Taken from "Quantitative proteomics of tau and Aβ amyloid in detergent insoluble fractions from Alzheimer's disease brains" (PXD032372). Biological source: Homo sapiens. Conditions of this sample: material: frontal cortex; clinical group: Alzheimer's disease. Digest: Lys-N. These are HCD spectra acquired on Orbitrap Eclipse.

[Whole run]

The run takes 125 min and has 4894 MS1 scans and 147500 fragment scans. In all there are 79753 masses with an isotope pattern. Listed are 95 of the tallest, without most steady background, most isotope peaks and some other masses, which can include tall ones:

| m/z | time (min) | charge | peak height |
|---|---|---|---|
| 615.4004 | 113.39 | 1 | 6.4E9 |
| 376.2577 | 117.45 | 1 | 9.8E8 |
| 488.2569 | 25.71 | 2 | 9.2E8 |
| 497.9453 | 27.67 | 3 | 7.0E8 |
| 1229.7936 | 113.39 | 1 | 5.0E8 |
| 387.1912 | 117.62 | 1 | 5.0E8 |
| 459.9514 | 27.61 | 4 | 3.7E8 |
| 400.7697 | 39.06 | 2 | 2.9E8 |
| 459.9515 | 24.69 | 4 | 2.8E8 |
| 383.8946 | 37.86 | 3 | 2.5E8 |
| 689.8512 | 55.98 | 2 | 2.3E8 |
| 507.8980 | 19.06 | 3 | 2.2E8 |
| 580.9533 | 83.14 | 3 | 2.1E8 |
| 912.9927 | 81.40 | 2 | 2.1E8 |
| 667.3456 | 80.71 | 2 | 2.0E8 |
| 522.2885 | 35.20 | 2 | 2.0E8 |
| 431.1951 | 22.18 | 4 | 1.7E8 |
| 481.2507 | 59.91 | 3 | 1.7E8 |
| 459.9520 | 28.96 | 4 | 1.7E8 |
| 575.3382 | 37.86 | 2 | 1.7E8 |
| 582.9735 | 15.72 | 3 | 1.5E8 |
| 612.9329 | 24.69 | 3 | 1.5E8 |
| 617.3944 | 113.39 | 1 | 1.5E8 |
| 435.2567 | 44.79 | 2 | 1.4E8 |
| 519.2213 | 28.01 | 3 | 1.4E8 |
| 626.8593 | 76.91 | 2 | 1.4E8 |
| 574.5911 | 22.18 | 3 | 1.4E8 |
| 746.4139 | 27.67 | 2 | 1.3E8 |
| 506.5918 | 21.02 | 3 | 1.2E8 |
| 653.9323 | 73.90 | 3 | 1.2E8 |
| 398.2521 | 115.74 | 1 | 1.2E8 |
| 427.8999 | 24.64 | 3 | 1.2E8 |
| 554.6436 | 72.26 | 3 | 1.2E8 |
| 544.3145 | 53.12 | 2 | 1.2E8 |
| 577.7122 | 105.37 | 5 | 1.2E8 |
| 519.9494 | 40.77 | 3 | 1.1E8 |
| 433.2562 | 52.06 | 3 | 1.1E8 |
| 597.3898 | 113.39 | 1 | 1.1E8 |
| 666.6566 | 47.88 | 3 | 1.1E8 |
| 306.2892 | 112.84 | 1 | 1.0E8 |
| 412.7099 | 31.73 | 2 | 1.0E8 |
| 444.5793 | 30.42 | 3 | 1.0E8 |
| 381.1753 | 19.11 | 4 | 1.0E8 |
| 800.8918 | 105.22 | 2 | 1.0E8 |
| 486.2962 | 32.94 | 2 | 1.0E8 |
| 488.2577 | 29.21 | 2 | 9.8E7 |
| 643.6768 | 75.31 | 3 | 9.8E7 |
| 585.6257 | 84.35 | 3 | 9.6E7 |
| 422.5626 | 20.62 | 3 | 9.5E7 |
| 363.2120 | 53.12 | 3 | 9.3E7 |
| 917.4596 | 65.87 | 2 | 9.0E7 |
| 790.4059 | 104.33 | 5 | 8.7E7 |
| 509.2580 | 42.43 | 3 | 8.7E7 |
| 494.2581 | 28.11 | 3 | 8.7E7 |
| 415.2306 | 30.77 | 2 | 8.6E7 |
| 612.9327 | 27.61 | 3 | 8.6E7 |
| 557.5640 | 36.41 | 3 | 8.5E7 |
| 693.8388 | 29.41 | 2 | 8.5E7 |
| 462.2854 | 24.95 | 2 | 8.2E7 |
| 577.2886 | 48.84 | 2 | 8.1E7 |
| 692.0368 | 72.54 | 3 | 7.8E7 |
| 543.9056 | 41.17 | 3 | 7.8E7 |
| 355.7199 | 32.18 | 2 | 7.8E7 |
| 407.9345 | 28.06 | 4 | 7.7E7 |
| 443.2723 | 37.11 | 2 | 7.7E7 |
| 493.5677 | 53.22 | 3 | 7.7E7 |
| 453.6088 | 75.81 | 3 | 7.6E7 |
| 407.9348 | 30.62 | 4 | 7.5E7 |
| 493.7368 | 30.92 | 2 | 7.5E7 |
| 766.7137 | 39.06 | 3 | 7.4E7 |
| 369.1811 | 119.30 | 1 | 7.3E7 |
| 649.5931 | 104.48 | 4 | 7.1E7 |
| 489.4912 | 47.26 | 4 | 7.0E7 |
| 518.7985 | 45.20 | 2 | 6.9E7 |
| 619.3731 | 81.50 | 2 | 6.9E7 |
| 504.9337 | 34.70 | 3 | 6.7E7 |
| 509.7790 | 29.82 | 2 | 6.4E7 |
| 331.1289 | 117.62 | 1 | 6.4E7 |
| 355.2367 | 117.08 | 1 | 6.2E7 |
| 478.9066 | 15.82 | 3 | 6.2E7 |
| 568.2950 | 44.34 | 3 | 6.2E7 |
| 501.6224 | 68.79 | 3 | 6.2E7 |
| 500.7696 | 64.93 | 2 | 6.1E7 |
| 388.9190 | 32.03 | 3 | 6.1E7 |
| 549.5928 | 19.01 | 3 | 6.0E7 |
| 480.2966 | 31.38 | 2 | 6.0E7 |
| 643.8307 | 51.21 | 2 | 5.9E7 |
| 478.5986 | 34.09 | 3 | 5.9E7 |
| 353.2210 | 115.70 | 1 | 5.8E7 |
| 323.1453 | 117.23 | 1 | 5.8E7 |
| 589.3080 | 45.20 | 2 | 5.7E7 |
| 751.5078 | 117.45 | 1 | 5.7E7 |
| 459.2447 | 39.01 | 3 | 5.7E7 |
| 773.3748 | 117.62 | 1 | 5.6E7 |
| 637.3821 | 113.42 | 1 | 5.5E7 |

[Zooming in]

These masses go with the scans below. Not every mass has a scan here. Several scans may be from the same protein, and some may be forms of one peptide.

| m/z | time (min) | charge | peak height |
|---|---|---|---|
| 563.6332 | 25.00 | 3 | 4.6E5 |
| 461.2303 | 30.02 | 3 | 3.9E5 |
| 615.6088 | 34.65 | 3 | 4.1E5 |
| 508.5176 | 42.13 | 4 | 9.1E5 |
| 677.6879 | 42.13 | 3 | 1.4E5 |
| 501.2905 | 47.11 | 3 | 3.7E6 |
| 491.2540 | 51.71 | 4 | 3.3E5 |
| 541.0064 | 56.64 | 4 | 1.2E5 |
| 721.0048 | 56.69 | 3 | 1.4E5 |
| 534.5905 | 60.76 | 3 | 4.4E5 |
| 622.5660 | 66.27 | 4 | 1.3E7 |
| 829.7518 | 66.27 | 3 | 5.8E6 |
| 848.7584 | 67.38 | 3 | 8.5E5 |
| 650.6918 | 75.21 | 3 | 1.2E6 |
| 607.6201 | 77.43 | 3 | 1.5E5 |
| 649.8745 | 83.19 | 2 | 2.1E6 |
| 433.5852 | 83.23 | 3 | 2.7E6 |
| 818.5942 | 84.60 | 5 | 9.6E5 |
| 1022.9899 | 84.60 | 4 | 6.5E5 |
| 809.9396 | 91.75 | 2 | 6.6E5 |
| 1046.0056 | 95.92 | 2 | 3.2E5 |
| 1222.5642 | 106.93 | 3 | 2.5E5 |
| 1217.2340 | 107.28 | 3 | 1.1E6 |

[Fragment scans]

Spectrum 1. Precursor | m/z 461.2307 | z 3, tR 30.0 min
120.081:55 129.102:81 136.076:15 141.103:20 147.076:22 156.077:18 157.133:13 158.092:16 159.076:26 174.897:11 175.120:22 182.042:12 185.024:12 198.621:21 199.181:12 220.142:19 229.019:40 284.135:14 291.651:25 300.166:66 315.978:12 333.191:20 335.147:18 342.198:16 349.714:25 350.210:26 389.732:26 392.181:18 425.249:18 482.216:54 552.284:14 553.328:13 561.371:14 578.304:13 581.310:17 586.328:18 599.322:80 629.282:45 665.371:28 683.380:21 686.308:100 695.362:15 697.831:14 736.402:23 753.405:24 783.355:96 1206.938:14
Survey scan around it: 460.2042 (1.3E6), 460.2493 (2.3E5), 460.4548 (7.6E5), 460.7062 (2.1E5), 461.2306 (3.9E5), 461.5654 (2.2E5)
Identified fragments: 175.120 is y1 +R, 335.147 is y2 +C[+57.0215], 482.216 is y3 +F, 629.282 is y4 +F, 686.308 is y5 +G, 783.355 is y6 +P, 392.181 is y6++, 599.322 is b5, 300.166 is b5++, 158.092 is y1-NH3, 198.621 is b3-NH3++, 581.310 is b5-H2O, 291.651 is b5-NH3++, 120.081 is F immonium
Candidates, best first: {"KRQADPGFFC[+57.0215]R": "99%"}
Source protein: Phosphomevalonate kinase (PMVK, Q15126)

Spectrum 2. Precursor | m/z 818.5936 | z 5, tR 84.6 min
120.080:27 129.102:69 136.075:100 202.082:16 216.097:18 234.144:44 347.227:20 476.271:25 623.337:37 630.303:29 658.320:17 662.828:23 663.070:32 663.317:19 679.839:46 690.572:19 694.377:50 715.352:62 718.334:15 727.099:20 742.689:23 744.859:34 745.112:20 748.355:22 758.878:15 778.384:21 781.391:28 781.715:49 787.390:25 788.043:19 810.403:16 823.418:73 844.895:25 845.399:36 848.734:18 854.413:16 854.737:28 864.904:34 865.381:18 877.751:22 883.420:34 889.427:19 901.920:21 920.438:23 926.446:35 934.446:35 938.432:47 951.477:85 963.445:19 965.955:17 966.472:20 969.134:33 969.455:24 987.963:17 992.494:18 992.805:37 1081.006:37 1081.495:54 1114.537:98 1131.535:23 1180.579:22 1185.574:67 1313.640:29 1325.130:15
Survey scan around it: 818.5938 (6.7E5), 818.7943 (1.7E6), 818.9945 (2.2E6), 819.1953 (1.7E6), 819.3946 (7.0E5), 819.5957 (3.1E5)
Identified fragments: 234.144 is y2 +SK, 347.227 is y3 +I, 476.271 is y4 +E, 623.337 is y5 +F, 694.377 is y6 +A, 823.418 is y7 +E, 951.477 is y8 +Q, 1114.537 is y9 +Y, 1185.574 is y10 +A, 1313.640 is y11 +Q, 630.303 is b10++, 679.839 is b11++ +V, 715.352 is b12++ +A, 758.878 is b13++ +S, 787.390 is b14++ +G, 844.895 is b15++ +D, 901.920 is b16++ +N, 965.955 is b17++ +K, 1180.579 is b21++, 854.413 is b23+++ +SN, 883.420 is b24+++ +S, 129.102 is y1-H2O, 934.446 is y8-NH3, 778.384 is b14-H2O++, 202.082 is internal-SN, 216.097 is internal-SQ, 120.080 is F immonium, 136.075 is Y immonium, 845.399 is b15++ isotope
Candidates, best first: {"KGDYFRYLSEVASGDNKQTTVSNSQQAYQEAFEISK": "99%"}
Source protein: 14-3-3 protein beta/alpha (YWHAB, P31946)

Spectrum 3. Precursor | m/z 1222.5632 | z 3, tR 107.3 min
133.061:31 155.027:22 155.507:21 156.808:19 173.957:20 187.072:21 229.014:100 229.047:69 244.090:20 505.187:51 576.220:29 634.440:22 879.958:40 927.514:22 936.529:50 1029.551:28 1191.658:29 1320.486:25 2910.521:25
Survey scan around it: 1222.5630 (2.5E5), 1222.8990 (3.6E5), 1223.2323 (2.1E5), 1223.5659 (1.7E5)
Identified fragments: 133.061 is y1 +N, 505.187 is y5, 576.220 is y6 +A, 879.958 is b15++, 936.529 is b16++ +L, 1029.551 is b17++ +W, 244.090 is y2-H2O, 927.514 is b16-H2O++, 187.072 is internal-EG
Candidates, best first: {"KDSTLIM[+15.9949]QLLRDNLTLWTSENQGDEGDAGEGEN": "60%"}
Source protein: 14-3-3 protein beta/alpha (YWHAB, P31946), if the peptide is right

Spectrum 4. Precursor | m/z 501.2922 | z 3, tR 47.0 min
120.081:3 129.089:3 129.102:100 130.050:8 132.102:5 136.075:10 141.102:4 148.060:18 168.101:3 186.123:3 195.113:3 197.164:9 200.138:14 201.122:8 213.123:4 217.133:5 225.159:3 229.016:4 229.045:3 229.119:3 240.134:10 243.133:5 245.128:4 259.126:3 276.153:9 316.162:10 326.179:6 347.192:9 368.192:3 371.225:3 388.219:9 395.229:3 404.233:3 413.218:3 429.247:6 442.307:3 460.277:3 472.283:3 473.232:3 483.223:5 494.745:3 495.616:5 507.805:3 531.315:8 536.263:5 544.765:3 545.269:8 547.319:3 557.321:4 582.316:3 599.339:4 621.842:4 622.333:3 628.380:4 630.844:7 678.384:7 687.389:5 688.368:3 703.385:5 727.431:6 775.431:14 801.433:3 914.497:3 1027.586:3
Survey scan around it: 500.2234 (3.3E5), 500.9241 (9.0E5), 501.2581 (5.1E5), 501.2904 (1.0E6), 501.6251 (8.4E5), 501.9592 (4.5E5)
Identified fragments: 148.060 is y1 +E, 276.153 is y2 +K, 347.192 is y3 +A, 460.277 is y4 +I, 531.315 is y5 +A, 678.384 is y6 +F, 775.431 is y7 +P, 388.219 is y7++, 630.844 is y11++, 687.389 is y12++ +I, 371.225 is b3 +KIE, 599.339 is b5 +VE, 727.431 is b6 +K, 130.050 is y1-H2O, 259.126 is y2-NH3, 557.321 is y10-H2O++, 621.842 is y11-H2O++, 622.333 is y11-NH3++, 225.159 is b2-NH3, 582.316 is b5-NH3, 404.233 is b7-NH3++, 495.616 is p-NH3+++, 316.162 is internal-PFA, 429.247 is internal-PFAI, 628.380 is internal-PFAIAK, 120.081 is F immonium
Candidates, best first: {"KIEVEKPFAIAKE": "99%"}
Source protein: Peptidyl-prolyl cis-trans isomerase B (PPIB, P23284)

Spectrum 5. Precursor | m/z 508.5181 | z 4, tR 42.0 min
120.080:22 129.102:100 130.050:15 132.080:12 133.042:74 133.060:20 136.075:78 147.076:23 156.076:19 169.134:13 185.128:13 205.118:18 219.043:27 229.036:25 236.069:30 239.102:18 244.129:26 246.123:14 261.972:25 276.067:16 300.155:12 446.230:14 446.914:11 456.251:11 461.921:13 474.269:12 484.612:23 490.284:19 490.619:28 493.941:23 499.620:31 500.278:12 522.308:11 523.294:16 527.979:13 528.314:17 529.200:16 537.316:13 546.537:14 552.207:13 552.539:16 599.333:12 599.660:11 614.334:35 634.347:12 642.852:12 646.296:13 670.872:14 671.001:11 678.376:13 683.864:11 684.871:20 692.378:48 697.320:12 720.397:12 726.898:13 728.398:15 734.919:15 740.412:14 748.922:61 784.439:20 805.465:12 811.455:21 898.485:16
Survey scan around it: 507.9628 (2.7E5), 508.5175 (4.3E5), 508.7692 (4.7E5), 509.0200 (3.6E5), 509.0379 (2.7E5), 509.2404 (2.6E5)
Identified fragments: 236.069 is y2 +C[+57.0215]G, 642.852 is b11++, 692.378 is b12++ +V, 461.921 is b12+++, 748.922 is b13++ +I, 499.620 is b13+++, 805.465 is b14++ +I, 537.316 is b14+++, 898.485 is b16++ +AD, 599.333 is b16+++, 683.864 is b12-NH3++, 740.412 is b13-NH3++, 300.155 is internal-IAD, 133.042 is C(cam) immonium
Candidates, best first: {"KTDSRDKPLKDVIIADC[+57.0215]G": "90%"}
Source protein: Peptidyl-prolyl cis-trans isomerase B (PPIB, P23284)

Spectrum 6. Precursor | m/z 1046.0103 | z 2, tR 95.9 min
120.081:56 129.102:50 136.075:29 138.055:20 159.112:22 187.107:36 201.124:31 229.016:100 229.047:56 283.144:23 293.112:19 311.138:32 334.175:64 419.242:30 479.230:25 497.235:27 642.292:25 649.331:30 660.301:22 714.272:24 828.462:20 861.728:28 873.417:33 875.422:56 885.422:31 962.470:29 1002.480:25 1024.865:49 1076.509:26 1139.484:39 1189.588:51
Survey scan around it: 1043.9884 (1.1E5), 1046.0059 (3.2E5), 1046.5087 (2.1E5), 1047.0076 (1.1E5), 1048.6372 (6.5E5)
Identified fragments: 649.331 is y6, 875.422 is y8 +PE, 962.470 is y9 +S, 1076.509 is y10 +N, 1189.588 is y11 +L, 1002.480 is y17++, 187.107 is b2 +SV, 334.175 is b3 +F, 497.235 is b4 +Y, 660.301 is b5 +Y, 479.230 is b4-H2O, 642.292 is b5-H2O, 159.112 is a2, 201.124 is internal-SL, 283.144 is internal-FY-CO, 293.112 is internal-YE, 311.138 is internal-FY, 120.081 is F immonium, 136.075 is Y immonium
Candidates, best first: {"SVFYYEILNSPEKAC[+57.0215]SLA": "99%"}
Source protein: 14-3-3 protein beta/alpha (YWHAB, P31946) (or a close relative)

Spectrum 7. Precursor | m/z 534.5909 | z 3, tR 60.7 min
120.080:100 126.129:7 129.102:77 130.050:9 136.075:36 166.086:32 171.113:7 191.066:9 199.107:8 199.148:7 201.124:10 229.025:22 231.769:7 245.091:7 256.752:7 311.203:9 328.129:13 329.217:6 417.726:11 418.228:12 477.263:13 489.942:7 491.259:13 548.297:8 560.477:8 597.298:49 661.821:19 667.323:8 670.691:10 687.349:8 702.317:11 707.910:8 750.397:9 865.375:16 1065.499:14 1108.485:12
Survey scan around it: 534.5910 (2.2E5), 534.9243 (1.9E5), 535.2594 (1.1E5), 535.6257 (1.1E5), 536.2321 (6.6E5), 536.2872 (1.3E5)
Identified fragments: 166.086 is y1 +F, 329.217 is b3 +KSI, 417.726 is b7++, 491.259 is b8++ +F, 597.298 is b10++ +PD, 661.821 is b11++ +E, 199.107 is b2-NH3, 311.203 is b3-H2O, 201.124 is internal-SI, 120.080 is F immonium, 136.075 is Y immonium
Candidates, best first: {"KSIYGERFPDENF": "99%"}
Source protein: Peptidyl-prolyl cis-trans isomerase B (PPIB, P23284)

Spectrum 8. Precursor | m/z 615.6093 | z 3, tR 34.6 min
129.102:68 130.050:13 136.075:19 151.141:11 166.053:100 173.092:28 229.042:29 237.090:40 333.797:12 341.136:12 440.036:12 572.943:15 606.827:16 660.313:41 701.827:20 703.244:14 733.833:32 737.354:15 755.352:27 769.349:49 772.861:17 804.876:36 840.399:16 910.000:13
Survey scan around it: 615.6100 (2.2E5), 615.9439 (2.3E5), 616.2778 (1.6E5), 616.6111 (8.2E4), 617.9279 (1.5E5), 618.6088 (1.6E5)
Identified fragments: 166.053 is y1 +M[+15.9949], 237.090 is y2 +A, 660.313 is b11++, 733.833 is b12++ +M[+15.9949], 769.349 is b13++ +A, 804.876 is b14++ +A, 840.399 is b15++ +A, 173.092 is y2-CH4SO, 136.075 is Y immonium
Candidates, best first: {"KLAEQAERYDDM[+15.9949]AAAM[+15.9949]": "90%"}
Source protein: 14-3-3 protein beta/alpha (YWHAB, P31946)

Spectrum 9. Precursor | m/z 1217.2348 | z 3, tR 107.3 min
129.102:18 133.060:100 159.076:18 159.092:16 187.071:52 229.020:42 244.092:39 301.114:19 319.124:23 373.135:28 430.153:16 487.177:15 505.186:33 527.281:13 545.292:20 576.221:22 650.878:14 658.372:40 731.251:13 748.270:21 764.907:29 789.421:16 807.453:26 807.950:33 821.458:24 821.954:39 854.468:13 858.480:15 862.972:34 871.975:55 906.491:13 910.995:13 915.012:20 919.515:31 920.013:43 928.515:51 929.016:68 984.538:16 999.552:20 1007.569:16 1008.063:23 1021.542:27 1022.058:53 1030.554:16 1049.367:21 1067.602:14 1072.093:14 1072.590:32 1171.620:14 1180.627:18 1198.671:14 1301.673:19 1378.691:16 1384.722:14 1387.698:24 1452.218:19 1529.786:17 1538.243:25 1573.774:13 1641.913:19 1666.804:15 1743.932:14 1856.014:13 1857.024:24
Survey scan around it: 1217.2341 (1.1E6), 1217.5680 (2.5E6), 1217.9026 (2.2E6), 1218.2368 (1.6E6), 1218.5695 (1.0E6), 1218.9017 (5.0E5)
Identified fragments: 133.060 is y1 +N, 319.124 is y3 +GE, 505.186 is y5 +GE, 576.221 is y6 +A, 748.270 is y8 +GD, 1049.367 is y11 +GDE, 545.292 is b5, 658.372 is b6 +I, 789.421 is b7 +M, 1030.554 is b9 +QL, 764.907 is b13++, 1641.913 is b14 +L, 821.458 is b14++, 871.975 is b15++ +T, 1856.014 is b16 +L, 928.515 is b16++, 1021.542 is b17++ +W, 1072.093 is b18++ +T, 244.092 is y2-H2O, 301.114 is y3-H2O, 430.153 is y4-H2O, 487.177 is y5-H2O, 731.251 is y8-NH3, 527.281 is b5-H2O, 862.972 is b15-H2O++, 919.515 is b16-H2O++, 920.013 is b16-NH3++, 1171.620 is b20-NH3++, 1378.691 is b24-NH3++, 159.076 is internal-EG-CO, 187.071 is internal-EG, 373.135 is internal-EGDA, 159.092 is W immonium, 821.954 is b14++ isotope, 929.016 is b16++ isotope, 1072.590 is b18++ isotope, 1857.024 is b16 isotope
Candidates, best first: {"KDSTLIMQLLRDNLTLWTSENQGDEGDAGEGEN": "99%"}
Source protein: 14-3-3 protein beta/alpha (YWHAB, P31946)

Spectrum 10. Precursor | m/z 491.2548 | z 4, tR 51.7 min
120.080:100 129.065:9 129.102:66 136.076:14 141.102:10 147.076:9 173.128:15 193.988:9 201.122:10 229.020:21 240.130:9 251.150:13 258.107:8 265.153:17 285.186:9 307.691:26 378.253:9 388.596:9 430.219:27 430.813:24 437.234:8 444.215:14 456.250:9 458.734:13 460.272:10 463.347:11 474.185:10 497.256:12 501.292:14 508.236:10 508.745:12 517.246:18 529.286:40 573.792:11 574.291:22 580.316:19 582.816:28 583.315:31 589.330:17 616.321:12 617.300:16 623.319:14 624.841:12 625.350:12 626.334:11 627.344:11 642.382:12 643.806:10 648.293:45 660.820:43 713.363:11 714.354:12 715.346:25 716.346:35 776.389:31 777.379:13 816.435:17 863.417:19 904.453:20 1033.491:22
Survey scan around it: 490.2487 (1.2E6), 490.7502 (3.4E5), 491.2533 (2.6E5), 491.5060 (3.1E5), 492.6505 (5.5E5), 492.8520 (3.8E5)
Identified fragments: 648.293 is y5, 776.389 is y6 +K, 904.453 is y7 +Q, 1033.491 is y8 +E, 517.246 is y8++, 573.792 is y9++ +I, 617.300 is y10++ +S, 660.820 is y11++ +S, 430.219 is b3 +SWR, 529.286 is b4 +V, 265.153 is b4++, 642.382 is b5 +I, 816.435 is b7 +SS, 444.215 is y7-NH3++, 508.236 is y8-H2O++, 508.745 is y8-NH3++, 625.350 is b5-NH3, 456.250 is b8-H2O++, 501.292 is a4
Candidates, best first: {"SWRVISSIEQKTERNE": "99%"}
Source protein: 14-3-3 protein beta/alpha (YWHAB, P31946)

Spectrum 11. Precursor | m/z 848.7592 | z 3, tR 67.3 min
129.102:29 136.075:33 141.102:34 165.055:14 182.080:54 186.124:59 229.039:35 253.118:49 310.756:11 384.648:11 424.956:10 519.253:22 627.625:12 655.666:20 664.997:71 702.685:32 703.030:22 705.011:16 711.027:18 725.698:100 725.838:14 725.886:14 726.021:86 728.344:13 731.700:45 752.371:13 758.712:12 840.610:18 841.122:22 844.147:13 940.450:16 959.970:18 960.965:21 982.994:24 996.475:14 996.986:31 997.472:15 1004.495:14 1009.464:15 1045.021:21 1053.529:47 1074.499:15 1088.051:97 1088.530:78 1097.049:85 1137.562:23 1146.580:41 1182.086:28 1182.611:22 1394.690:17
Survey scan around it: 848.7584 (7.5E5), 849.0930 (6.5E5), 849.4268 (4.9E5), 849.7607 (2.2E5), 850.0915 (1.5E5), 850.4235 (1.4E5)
Identified fragments: 182.080 is y1 +Y, 253.118 is y2 +A, 1394.690 is y12, 186.124 is b1 +[+57.0215]-K, 519.253 is b9++, 940.450 is b16++, 996.986 is b17++ +L, 1053.529 is b18++ +L, 1097.049 is b19++ +S, 1146.580 is b20++ +V, 1182.086 is b21++ +A, 1045.021 is b18-NH3++, 1088.051 is b19-H2O++, 1088.530 is b19-NH3++, 1137.562 is b20-H2O++, 136.075 is Y immonium
Candidates, best first: {"[+57.0215]-KAVTEQGHELSNEERNLLSVAY": "10%", "K[+57.0215]AVTEQGHELSNEERNLLSVAY": "10%", "KAVTEQGH[+57.0215]ELSNEERNLLSVAY": "5%"}
Localization is not certain.
Source protein: 14-3-3 protein beta/alpha (YWHAB, P31946), if the peptide is right

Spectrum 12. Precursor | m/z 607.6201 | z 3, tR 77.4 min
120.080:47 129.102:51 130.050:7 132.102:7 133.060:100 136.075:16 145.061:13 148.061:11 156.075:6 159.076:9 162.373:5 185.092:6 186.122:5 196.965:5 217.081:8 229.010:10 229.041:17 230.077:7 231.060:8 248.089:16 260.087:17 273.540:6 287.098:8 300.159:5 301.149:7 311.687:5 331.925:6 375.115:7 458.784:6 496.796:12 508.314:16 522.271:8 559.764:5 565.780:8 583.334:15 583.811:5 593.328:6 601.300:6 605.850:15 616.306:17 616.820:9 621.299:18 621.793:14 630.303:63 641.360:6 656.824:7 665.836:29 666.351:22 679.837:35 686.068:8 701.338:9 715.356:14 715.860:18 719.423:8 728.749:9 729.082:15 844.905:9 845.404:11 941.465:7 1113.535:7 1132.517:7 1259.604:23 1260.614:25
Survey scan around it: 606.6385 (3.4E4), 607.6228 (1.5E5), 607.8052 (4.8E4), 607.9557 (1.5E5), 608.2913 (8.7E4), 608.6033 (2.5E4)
Relative to scan 2, this peptide measures about 2268.09 Da lighter. The peaks in common include scan 2's b10++, b11++, b12++ and b15++.
Identified fragments: 133.060 is y1 +N, 248.089 is y2 +D, 186.122 is b2 +KG, 301.149 is b3 +D, 522.271 is b8++, 565.780 is b9++ +S, 1259.604 is b10 +E, 630.303 is b10++, 679.837 is b11++ +V, 715.356 is b12++ +A, 844.905 is b15++ +SGD, 230.077 is y2-H2O, 231.060 is y2-NH3, 287.098 is y3-H2O, 375.115 is y4-NH3, 1113.535 is b9-NH3, 621.299 is b10-H2O++, 621.793 is b10-NH3++, 145.061 is internal-SG, 159.076 is internal-AS, 217.081 is internal-SE, 260.087 is internal-SGD, 120.080 is F immonium, 136.075 is Y immonium, 715.860 is b12++ isotope, 845.404 is b15++ isotope, 1260.614 is b10 isotope
Candidates, best first: {"KGDYFRYLSEVASGDN": "99%"}
Source protein: 14-3-3 protein beta/alpha (YWHAB, P31946)

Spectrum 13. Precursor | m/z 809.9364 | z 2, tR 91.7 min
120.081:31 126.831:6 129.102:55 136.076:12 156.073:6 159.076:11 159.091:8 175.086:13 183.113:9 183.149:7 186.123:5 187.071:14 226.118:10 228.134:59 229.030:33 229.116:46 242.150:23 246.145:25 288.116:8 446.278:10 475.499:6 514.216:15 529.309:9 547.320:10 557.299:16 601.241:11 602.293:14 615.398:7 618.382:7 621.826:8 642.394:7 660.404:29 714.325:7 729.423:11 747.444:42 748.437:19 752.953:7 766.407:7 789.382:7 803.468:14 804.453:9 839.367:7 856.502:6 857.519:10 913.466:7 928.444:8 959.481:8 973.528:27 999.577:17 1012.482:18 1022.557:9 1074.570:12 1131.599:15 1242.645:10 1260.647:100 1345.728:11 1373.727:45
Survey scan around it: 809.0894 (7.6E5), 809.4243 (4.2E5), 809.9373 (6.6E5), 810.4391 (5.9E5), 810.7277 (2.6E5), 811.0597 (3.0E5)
Identified fragments: 246.145 is y2 +QV, 959.481 is y9, 186.123 is b2 +KG, 446.278 is b4 +LF, 547.320 is b5 +T, 660.404 is b6 +I, 747.444 is b7 +S, 973.528 is b9 +PE, 1074.570 is b10 +T, 1131.599 is b11 +G, 1260.647 is b12 +E, 1373.727 is b13 +I, 228.134 is y2-H2O, 229.116 is y2-NH3, 529.309 is b5-H2O, 642.394 is b6-H2O, 729.423 is b7-H2O, 557.299 is b11-H2O++, 1242.645 is b12-H2O, 621.826 is b12-H2O++, 1345.728 is a13, 159.076 is internal-TG, 187.071 is internal-GE, 242.150 is internal-IQ, 288.116 is internal-ETG, 514.216 is internal-PETGE, 120.081 is F immonium
Candidates, best first: {"KGLFTISPETGEIQV": "99%"}
Source protein: Protocadherin-1 (PCDH1, Q08174)

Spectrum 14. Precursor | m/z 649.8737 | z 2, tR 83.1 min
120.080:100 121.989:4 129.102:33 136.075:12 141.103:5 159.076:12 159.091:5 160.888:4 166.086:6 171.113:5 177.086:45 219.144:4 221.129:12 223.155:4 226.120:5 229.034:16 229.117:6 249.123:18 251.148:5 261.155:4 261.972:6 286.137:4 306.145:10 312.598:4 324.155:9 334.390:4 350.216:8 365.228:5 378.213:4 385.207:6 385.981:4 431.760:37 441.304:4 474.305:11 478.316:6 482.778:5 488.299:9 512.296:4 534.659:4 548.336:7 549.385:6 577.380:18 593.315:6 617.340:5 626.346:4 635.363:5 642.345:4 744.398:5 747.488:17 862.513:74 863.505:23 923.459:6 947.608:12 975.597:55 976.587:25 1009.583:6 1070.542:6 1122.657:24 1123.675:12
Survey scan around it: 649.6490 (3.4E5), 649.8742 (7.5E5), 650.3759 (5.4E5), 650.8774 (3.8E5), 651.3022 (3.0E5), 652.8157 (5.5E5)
Identified fragments: 177.086 is y2 +TG, 324.155 is y3 +F, 365.228 is b3 +KVH, 478.316 is b4 +L, 577.380 is b5 +V, 747.488 is b7 +GI, 862.513 is b8 +D, 431.760 is b8++, 975.597 is b9 +I, 488.299 is b9++, 1122.657 is b10 +F, 159.076 is y2-H2O, 306.145 is y3-H2O, 549.385 is a5, 947.608 is a9, 171.113 is internal-GI, 221.129 is internal-FT-CO, 223.155 is internal-HL-CO, 229.117 is internal-ID, 249.123 is internal-FT, 251.148 is internal-HL, 286.137 is internal-GID, 350.216 is internal-VHL, 385.207 is internal-VGID, 120.080 is F immonium
Candidates, best first: {"KVHLVGIDIFTG": "99%"}
Source protein: Eukaryotic translation initiation factor 5A-1 (EIF5A, P63241) (or a close relative)

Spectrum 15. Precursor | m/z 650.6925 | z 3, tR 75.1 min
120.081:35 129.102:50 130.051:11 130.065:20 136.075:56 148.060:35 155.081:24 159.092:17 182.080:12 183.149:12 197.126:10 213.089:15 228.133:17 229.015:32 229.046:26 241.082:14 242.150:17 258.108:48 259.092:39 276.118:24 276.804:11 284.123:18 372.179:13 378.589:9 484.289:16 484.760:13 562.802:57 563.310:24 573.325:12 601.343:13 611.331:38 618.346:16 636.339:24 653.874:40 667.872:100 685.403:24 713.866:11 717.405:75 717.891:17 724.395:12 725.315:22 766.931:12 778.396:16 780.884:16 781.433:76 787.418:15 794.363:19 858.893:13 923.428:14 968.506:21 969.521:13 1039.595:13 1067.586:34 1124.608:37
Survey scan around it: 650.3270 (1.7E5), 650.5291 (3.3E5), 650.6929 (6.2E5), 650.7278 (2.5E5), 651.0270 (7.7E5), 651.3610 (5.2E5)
Identified fragments: 148.060 is y1 +E, 276.118 is y2 +Q, 685.403 is b6, 968.506 is b9 +PDA, 484.760 is b9++, 1067.586 is b10 +V, 1124.608 is b11 +G, 562.802 is b11++, 611.331 is b12++ +P, 667.872 is b13++ +I, 717.405 is b14++ +V, 781.433 is b15++ +Q, 130.051 is y1-H2O, 258.108 is y2-H2O, 259.092 is y2-NH3, 372.179 is y3-NH3, 155.081 is internal-GP, 228.133 is internal-VQ, 242.150 is internal-QL, 284.123 is internal-PDA
Candidates, best first: {"KRSAELPDAVGPIVQLQE": "99%"}
Source protein: KH domain-containing RNA-binding protein QKI (QKI, Q96PU8)

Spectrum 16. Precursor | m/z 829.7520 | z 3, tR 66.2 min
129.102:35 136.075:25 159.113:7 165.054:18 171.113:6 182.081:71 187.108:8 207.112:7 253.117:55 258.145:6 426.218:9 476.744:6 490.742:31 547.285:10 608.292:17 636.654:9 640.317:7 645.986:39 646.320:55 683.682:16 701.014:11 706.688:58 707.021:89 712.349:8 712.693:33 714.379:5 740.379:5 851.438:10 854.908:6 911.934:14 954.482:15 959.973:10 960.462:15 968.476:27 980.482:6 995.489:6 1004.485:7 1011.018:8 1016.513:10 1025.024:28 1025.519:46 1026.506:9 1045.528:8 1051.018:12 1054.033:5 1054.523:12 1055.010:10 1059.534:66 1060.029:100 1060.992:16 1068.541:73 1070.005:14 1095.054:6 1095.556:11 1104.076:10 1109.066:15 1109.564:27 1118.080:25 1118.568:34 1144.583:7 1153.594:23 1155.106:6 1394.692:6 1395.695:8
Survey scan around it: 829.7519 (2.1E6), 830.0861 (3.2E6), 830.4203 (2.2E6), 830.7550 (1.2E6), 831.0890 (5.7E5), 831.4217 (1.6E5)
Identified fragments: 182.081 is y1 +Y, 253.117 is y2 +A, 1394.692 is y12, 1144.583 is y20++, 714.379 is b7, 851.438 is b8 +H, 426.218 is b8++, 980.482 is b9 +E, 490.742 is b9++, 547.285 is b10++ +L, 712.349 is b13++ +SNE, 854.908 is b15++ +ER, 911.934 is b16++ +N, 968.476 is b17++ +L, 1025.024 is b18++ +L, 1068.541 is b19++ +S, 1118.080 is b20++ +V, 1153.594 is b21++ +A, 959.973 is b17-NH3++, 1016.513 is b18-NH3++, 1059.534 is b19-H2O++, 1060.029 is b19-NH3++, 1109.066 is b20-H2O++, 1109.564 is b20-NH3++, 159.113 is internal-SV-CO, 171.113 is internal-AV, 187.108 is internal-SV, 258.145 is internal-SVA, 136.075 is Y immonium, 1025.519 is b18++ isotope, 1395.695 is y12 isotope
Candidates, best first: {"KAVTEQGHELSNEERNLLSVAY": "99%"}
Source protein: 14-3-3 protein beta/alpha (YWHAB, P31946)

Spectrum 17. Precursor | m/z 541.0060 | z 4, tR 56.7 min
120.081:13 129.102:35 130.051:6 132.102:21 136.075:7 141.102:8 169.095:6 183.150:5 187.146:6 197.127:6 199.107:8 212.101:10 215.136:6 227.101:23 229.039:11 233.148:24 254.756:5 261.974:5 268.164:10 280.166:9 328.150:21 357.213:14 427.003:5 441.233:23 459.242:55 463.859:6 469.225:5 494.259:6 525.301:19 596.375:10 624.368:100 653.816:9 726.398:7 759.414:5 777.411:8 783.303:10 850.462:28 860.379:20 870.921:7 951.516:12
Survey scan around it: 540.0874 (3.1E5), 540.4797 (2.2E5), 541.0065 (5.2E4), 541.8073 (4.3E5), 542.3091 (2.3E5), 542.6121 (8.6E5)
Identified fragments: 132.102 is y1 +I, 129.102 is b2++ +KK, 777.411 is b6, 469.225 is b7++ +C[+57.0215], 860.379 is b14++, 136.075 is Y immonium
Candidates, best first: {"KKYEDIC[+57.0215]PSTHNMDVPNI": "90%"}
Source protein: Eukaryotic translation initiation factor 5A-1 (EIF5A, P63241) (or a close relative)
Probable second peptide in the scan: KEVPAVPETL (2+, m/z 541.81): 233.148 is y2, 357.213 is b3, 459.242 is y4, 525.301 is b5, 624.368 is b6, 726.398 is y7, 850.462 is b8, 951.516 is b9

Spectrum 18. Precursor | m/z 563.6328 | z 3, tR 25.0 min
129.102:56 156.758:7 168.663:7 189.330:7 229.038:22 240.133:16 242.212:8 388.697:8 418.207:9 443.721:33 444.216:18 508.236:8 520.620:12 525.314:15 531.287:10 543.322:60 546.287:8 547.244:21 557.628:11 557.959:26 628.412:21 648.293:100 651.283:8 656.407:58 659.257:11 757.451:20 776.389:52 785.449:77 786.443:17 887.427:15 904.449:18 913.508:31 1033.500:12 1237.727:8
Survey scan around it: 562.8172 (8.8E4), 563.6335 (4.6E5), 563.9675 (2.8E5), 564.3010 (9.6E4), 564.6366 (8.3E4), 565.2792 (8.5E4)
Against scan 10, the neutral mass is about 273.11 Da lighter. Shared peaks include that scan's y5, y6 and y7. Shifted by that mass: scan 10's b7 to 543.322 (b5 here).
Identified fragments: 418.207 is y3 +RNE, 547.244 is y4 +E, 648.293 is y5 +T, 776.389 is y6 +K, 388.697 is y6++, 904.449 is y7 +Q, 543.322 is b5, 656.407 is b6 +I, 785.449 is b7 +E, 913.508 is b8 +Q, 887.427 is y7-NH3, 443.721 is y7-H2O++, 444.216 is y7-NH3++, 525.314 is b5-H2O, 628.412 is a6, 757.451 is a7, 557.628 is p-H2O+++, 557.959 is p-NH3+++
Candidates, best first: {"RVISSIEQKTERNE": "99%"}
Source protein: 14-3-3 protein beta/alpha (YWHAB, P31946)

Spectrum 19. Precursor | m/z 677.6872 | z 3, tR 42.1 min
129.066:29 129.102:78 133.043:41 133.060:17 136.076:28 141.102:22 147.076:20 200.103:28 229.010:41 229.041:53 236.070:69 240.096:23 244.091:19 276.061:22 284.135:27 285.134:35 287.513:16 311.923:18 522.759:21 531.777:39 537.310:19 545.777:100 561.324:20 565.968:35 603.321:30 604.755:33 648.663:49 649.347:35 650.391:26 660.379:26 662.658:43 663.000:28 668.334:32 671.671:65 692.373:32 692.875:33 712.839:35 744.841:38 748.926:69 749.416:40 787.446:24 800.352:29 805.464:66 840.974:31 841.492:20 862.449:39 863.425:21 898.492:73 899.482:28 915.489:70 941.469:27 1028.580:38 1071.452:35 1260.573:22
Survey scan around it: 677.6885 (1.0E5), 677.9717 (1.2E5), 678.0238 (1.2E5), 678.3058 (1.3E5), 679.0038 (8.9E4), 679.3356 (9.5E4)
Same neutral mass as scan 5, at another charge and at about the same time. Shared peaks include that scan's b12++, b13++, b14++, b16++ and y2.
Identified fragments: 236.070 is y2 +C[+57.0215]G, 692.373 is b12++, 748.926 is b13++ +I, 805.464 is b14++ +I, 840.974 is b15++ +A, 898.492 is b16++ +D, 671.671 is p-H2O+++, 133.043 is C(cam) immonium, 692.875 is b12++ isotope
Candidates, best first: {"KTDSRDKPLKDVIIADC[+57.0215]G": "90%"}
Source protein: Peptidyl-prolyl cis-trans isomerase B (PPIB, P23284)

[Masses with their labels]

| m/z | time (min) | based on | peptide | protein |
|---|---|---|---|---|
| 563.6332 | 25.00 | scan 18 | RVISSIEQKTERNE | YWHAB |
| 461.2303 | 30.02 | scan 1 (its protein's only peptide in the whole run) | KRQADPGFFC[+57.0215]R | PMVK (rests on one peptide) |
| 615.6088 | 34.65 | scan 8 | KLAEQAERYDDM[+15.9949]AAAM[+15.9949] | YWHAB |
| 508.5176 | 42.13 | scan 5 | KTDSRDKPLKDVIIADC[+57.0215]G | PPIB |
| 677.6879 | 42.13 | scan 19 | KTDSRDKPLKDVIIADC[+57.0215]G | PPIB |
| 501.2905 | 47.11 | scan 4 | KIEVEKPFAIAKE | PPIB |
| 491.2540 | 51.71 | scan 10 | SWRVISSIEQKTERNE | YWHAB |
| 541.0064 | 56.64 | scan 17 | KKYEDIC[+57.0215]PSTHNMDVPNI | EIF5A (or a close relative) |
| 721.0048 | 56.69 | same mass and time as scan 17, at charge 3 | KKYEDIC[+57.0215]PSTHNMDVPNI | EIF5A (or a close relative) |
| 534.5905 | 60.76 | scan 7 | KSIYGERFPDENF | PPIB |
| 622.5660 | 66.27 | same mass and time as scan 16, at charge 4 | KAVTEQGHELSNEERNLLSVAY | YWHAB |
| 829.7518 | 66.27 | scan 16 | KAVTEQGHELSNEERNLLSVAY | YWHAB |
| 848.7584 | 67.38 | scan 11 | [+57.0215]-KAVTEQGHELSNEERNLLSVAY (only a guess) | YWHAB, if the peptide is right |
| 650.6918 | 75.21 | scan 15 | KRSAELPDAVGPIVQLQE | QKI |
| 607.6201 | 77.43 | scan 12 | KGDYFRYLSEVASGDN | YWHAB |
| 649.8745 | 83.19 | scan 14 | KVHLVGIDIFTG | EIF5A (or a close relative) |
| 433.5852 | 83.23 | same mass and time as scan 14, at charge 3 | KVHLVGIDIFTG | EIF5A (or a close relative) |
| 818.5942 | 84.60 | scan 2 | KGDYFRYLSEVASGDNKQTTVSNSQQAYQEAFEISK | YWHAB |
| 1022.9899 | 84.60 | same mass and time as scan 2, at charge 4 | KGDYFRYLSEVASGDNKQTTVSNSQQAYQEAFEISK | YWHAB |
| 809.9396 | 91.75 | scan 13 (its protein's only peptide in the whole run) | KGLFTISPETGEIQV | PCDH1 (rests on one peptide) |
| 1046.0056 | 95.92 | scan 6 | SVFYYEILNSPEKAC[+57.0215]SLA | YWHAB (or a close relative) |
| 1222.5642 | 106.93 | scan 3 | KDSTLIM[+15.9949]QLLRDNLTLWTSENQGDEGDAGEGEN (uncertain) | YWHAB, if the peptide is right |
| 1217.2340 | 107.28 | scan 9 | KDSTLIMQLLRDNLTLWTSENQGDEGDAGEGEN | YWHAB |

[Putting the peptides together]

- Scans 2, 6, 8, 9, 10, 12, 16 and 18: 8 peptides of 14-3-3 protein beta/alpha (YWHAB, P31946). These scans cover residues 13-50, 60-75, 124-159, 177-194 and 214-246 of its 246 residues. 1 of the peptides could also come from a close relative. Scans 3 and 11 may belong here too.
- Scans 4, 5, 7 and 19: 3 peptides of Peptidyl-prolyl cis-trans isomerase B (PPIB, P23284). These scans cover residues 116-128 and 186-216 of its 216 residues.
- Scans 14 and 17: 2 peptides of Eukaryotic translation initiation factor 5A-1 (EIF5A, P63241). These scans cover residues 55-84 of its 154 residues. Each could also come from a close relative.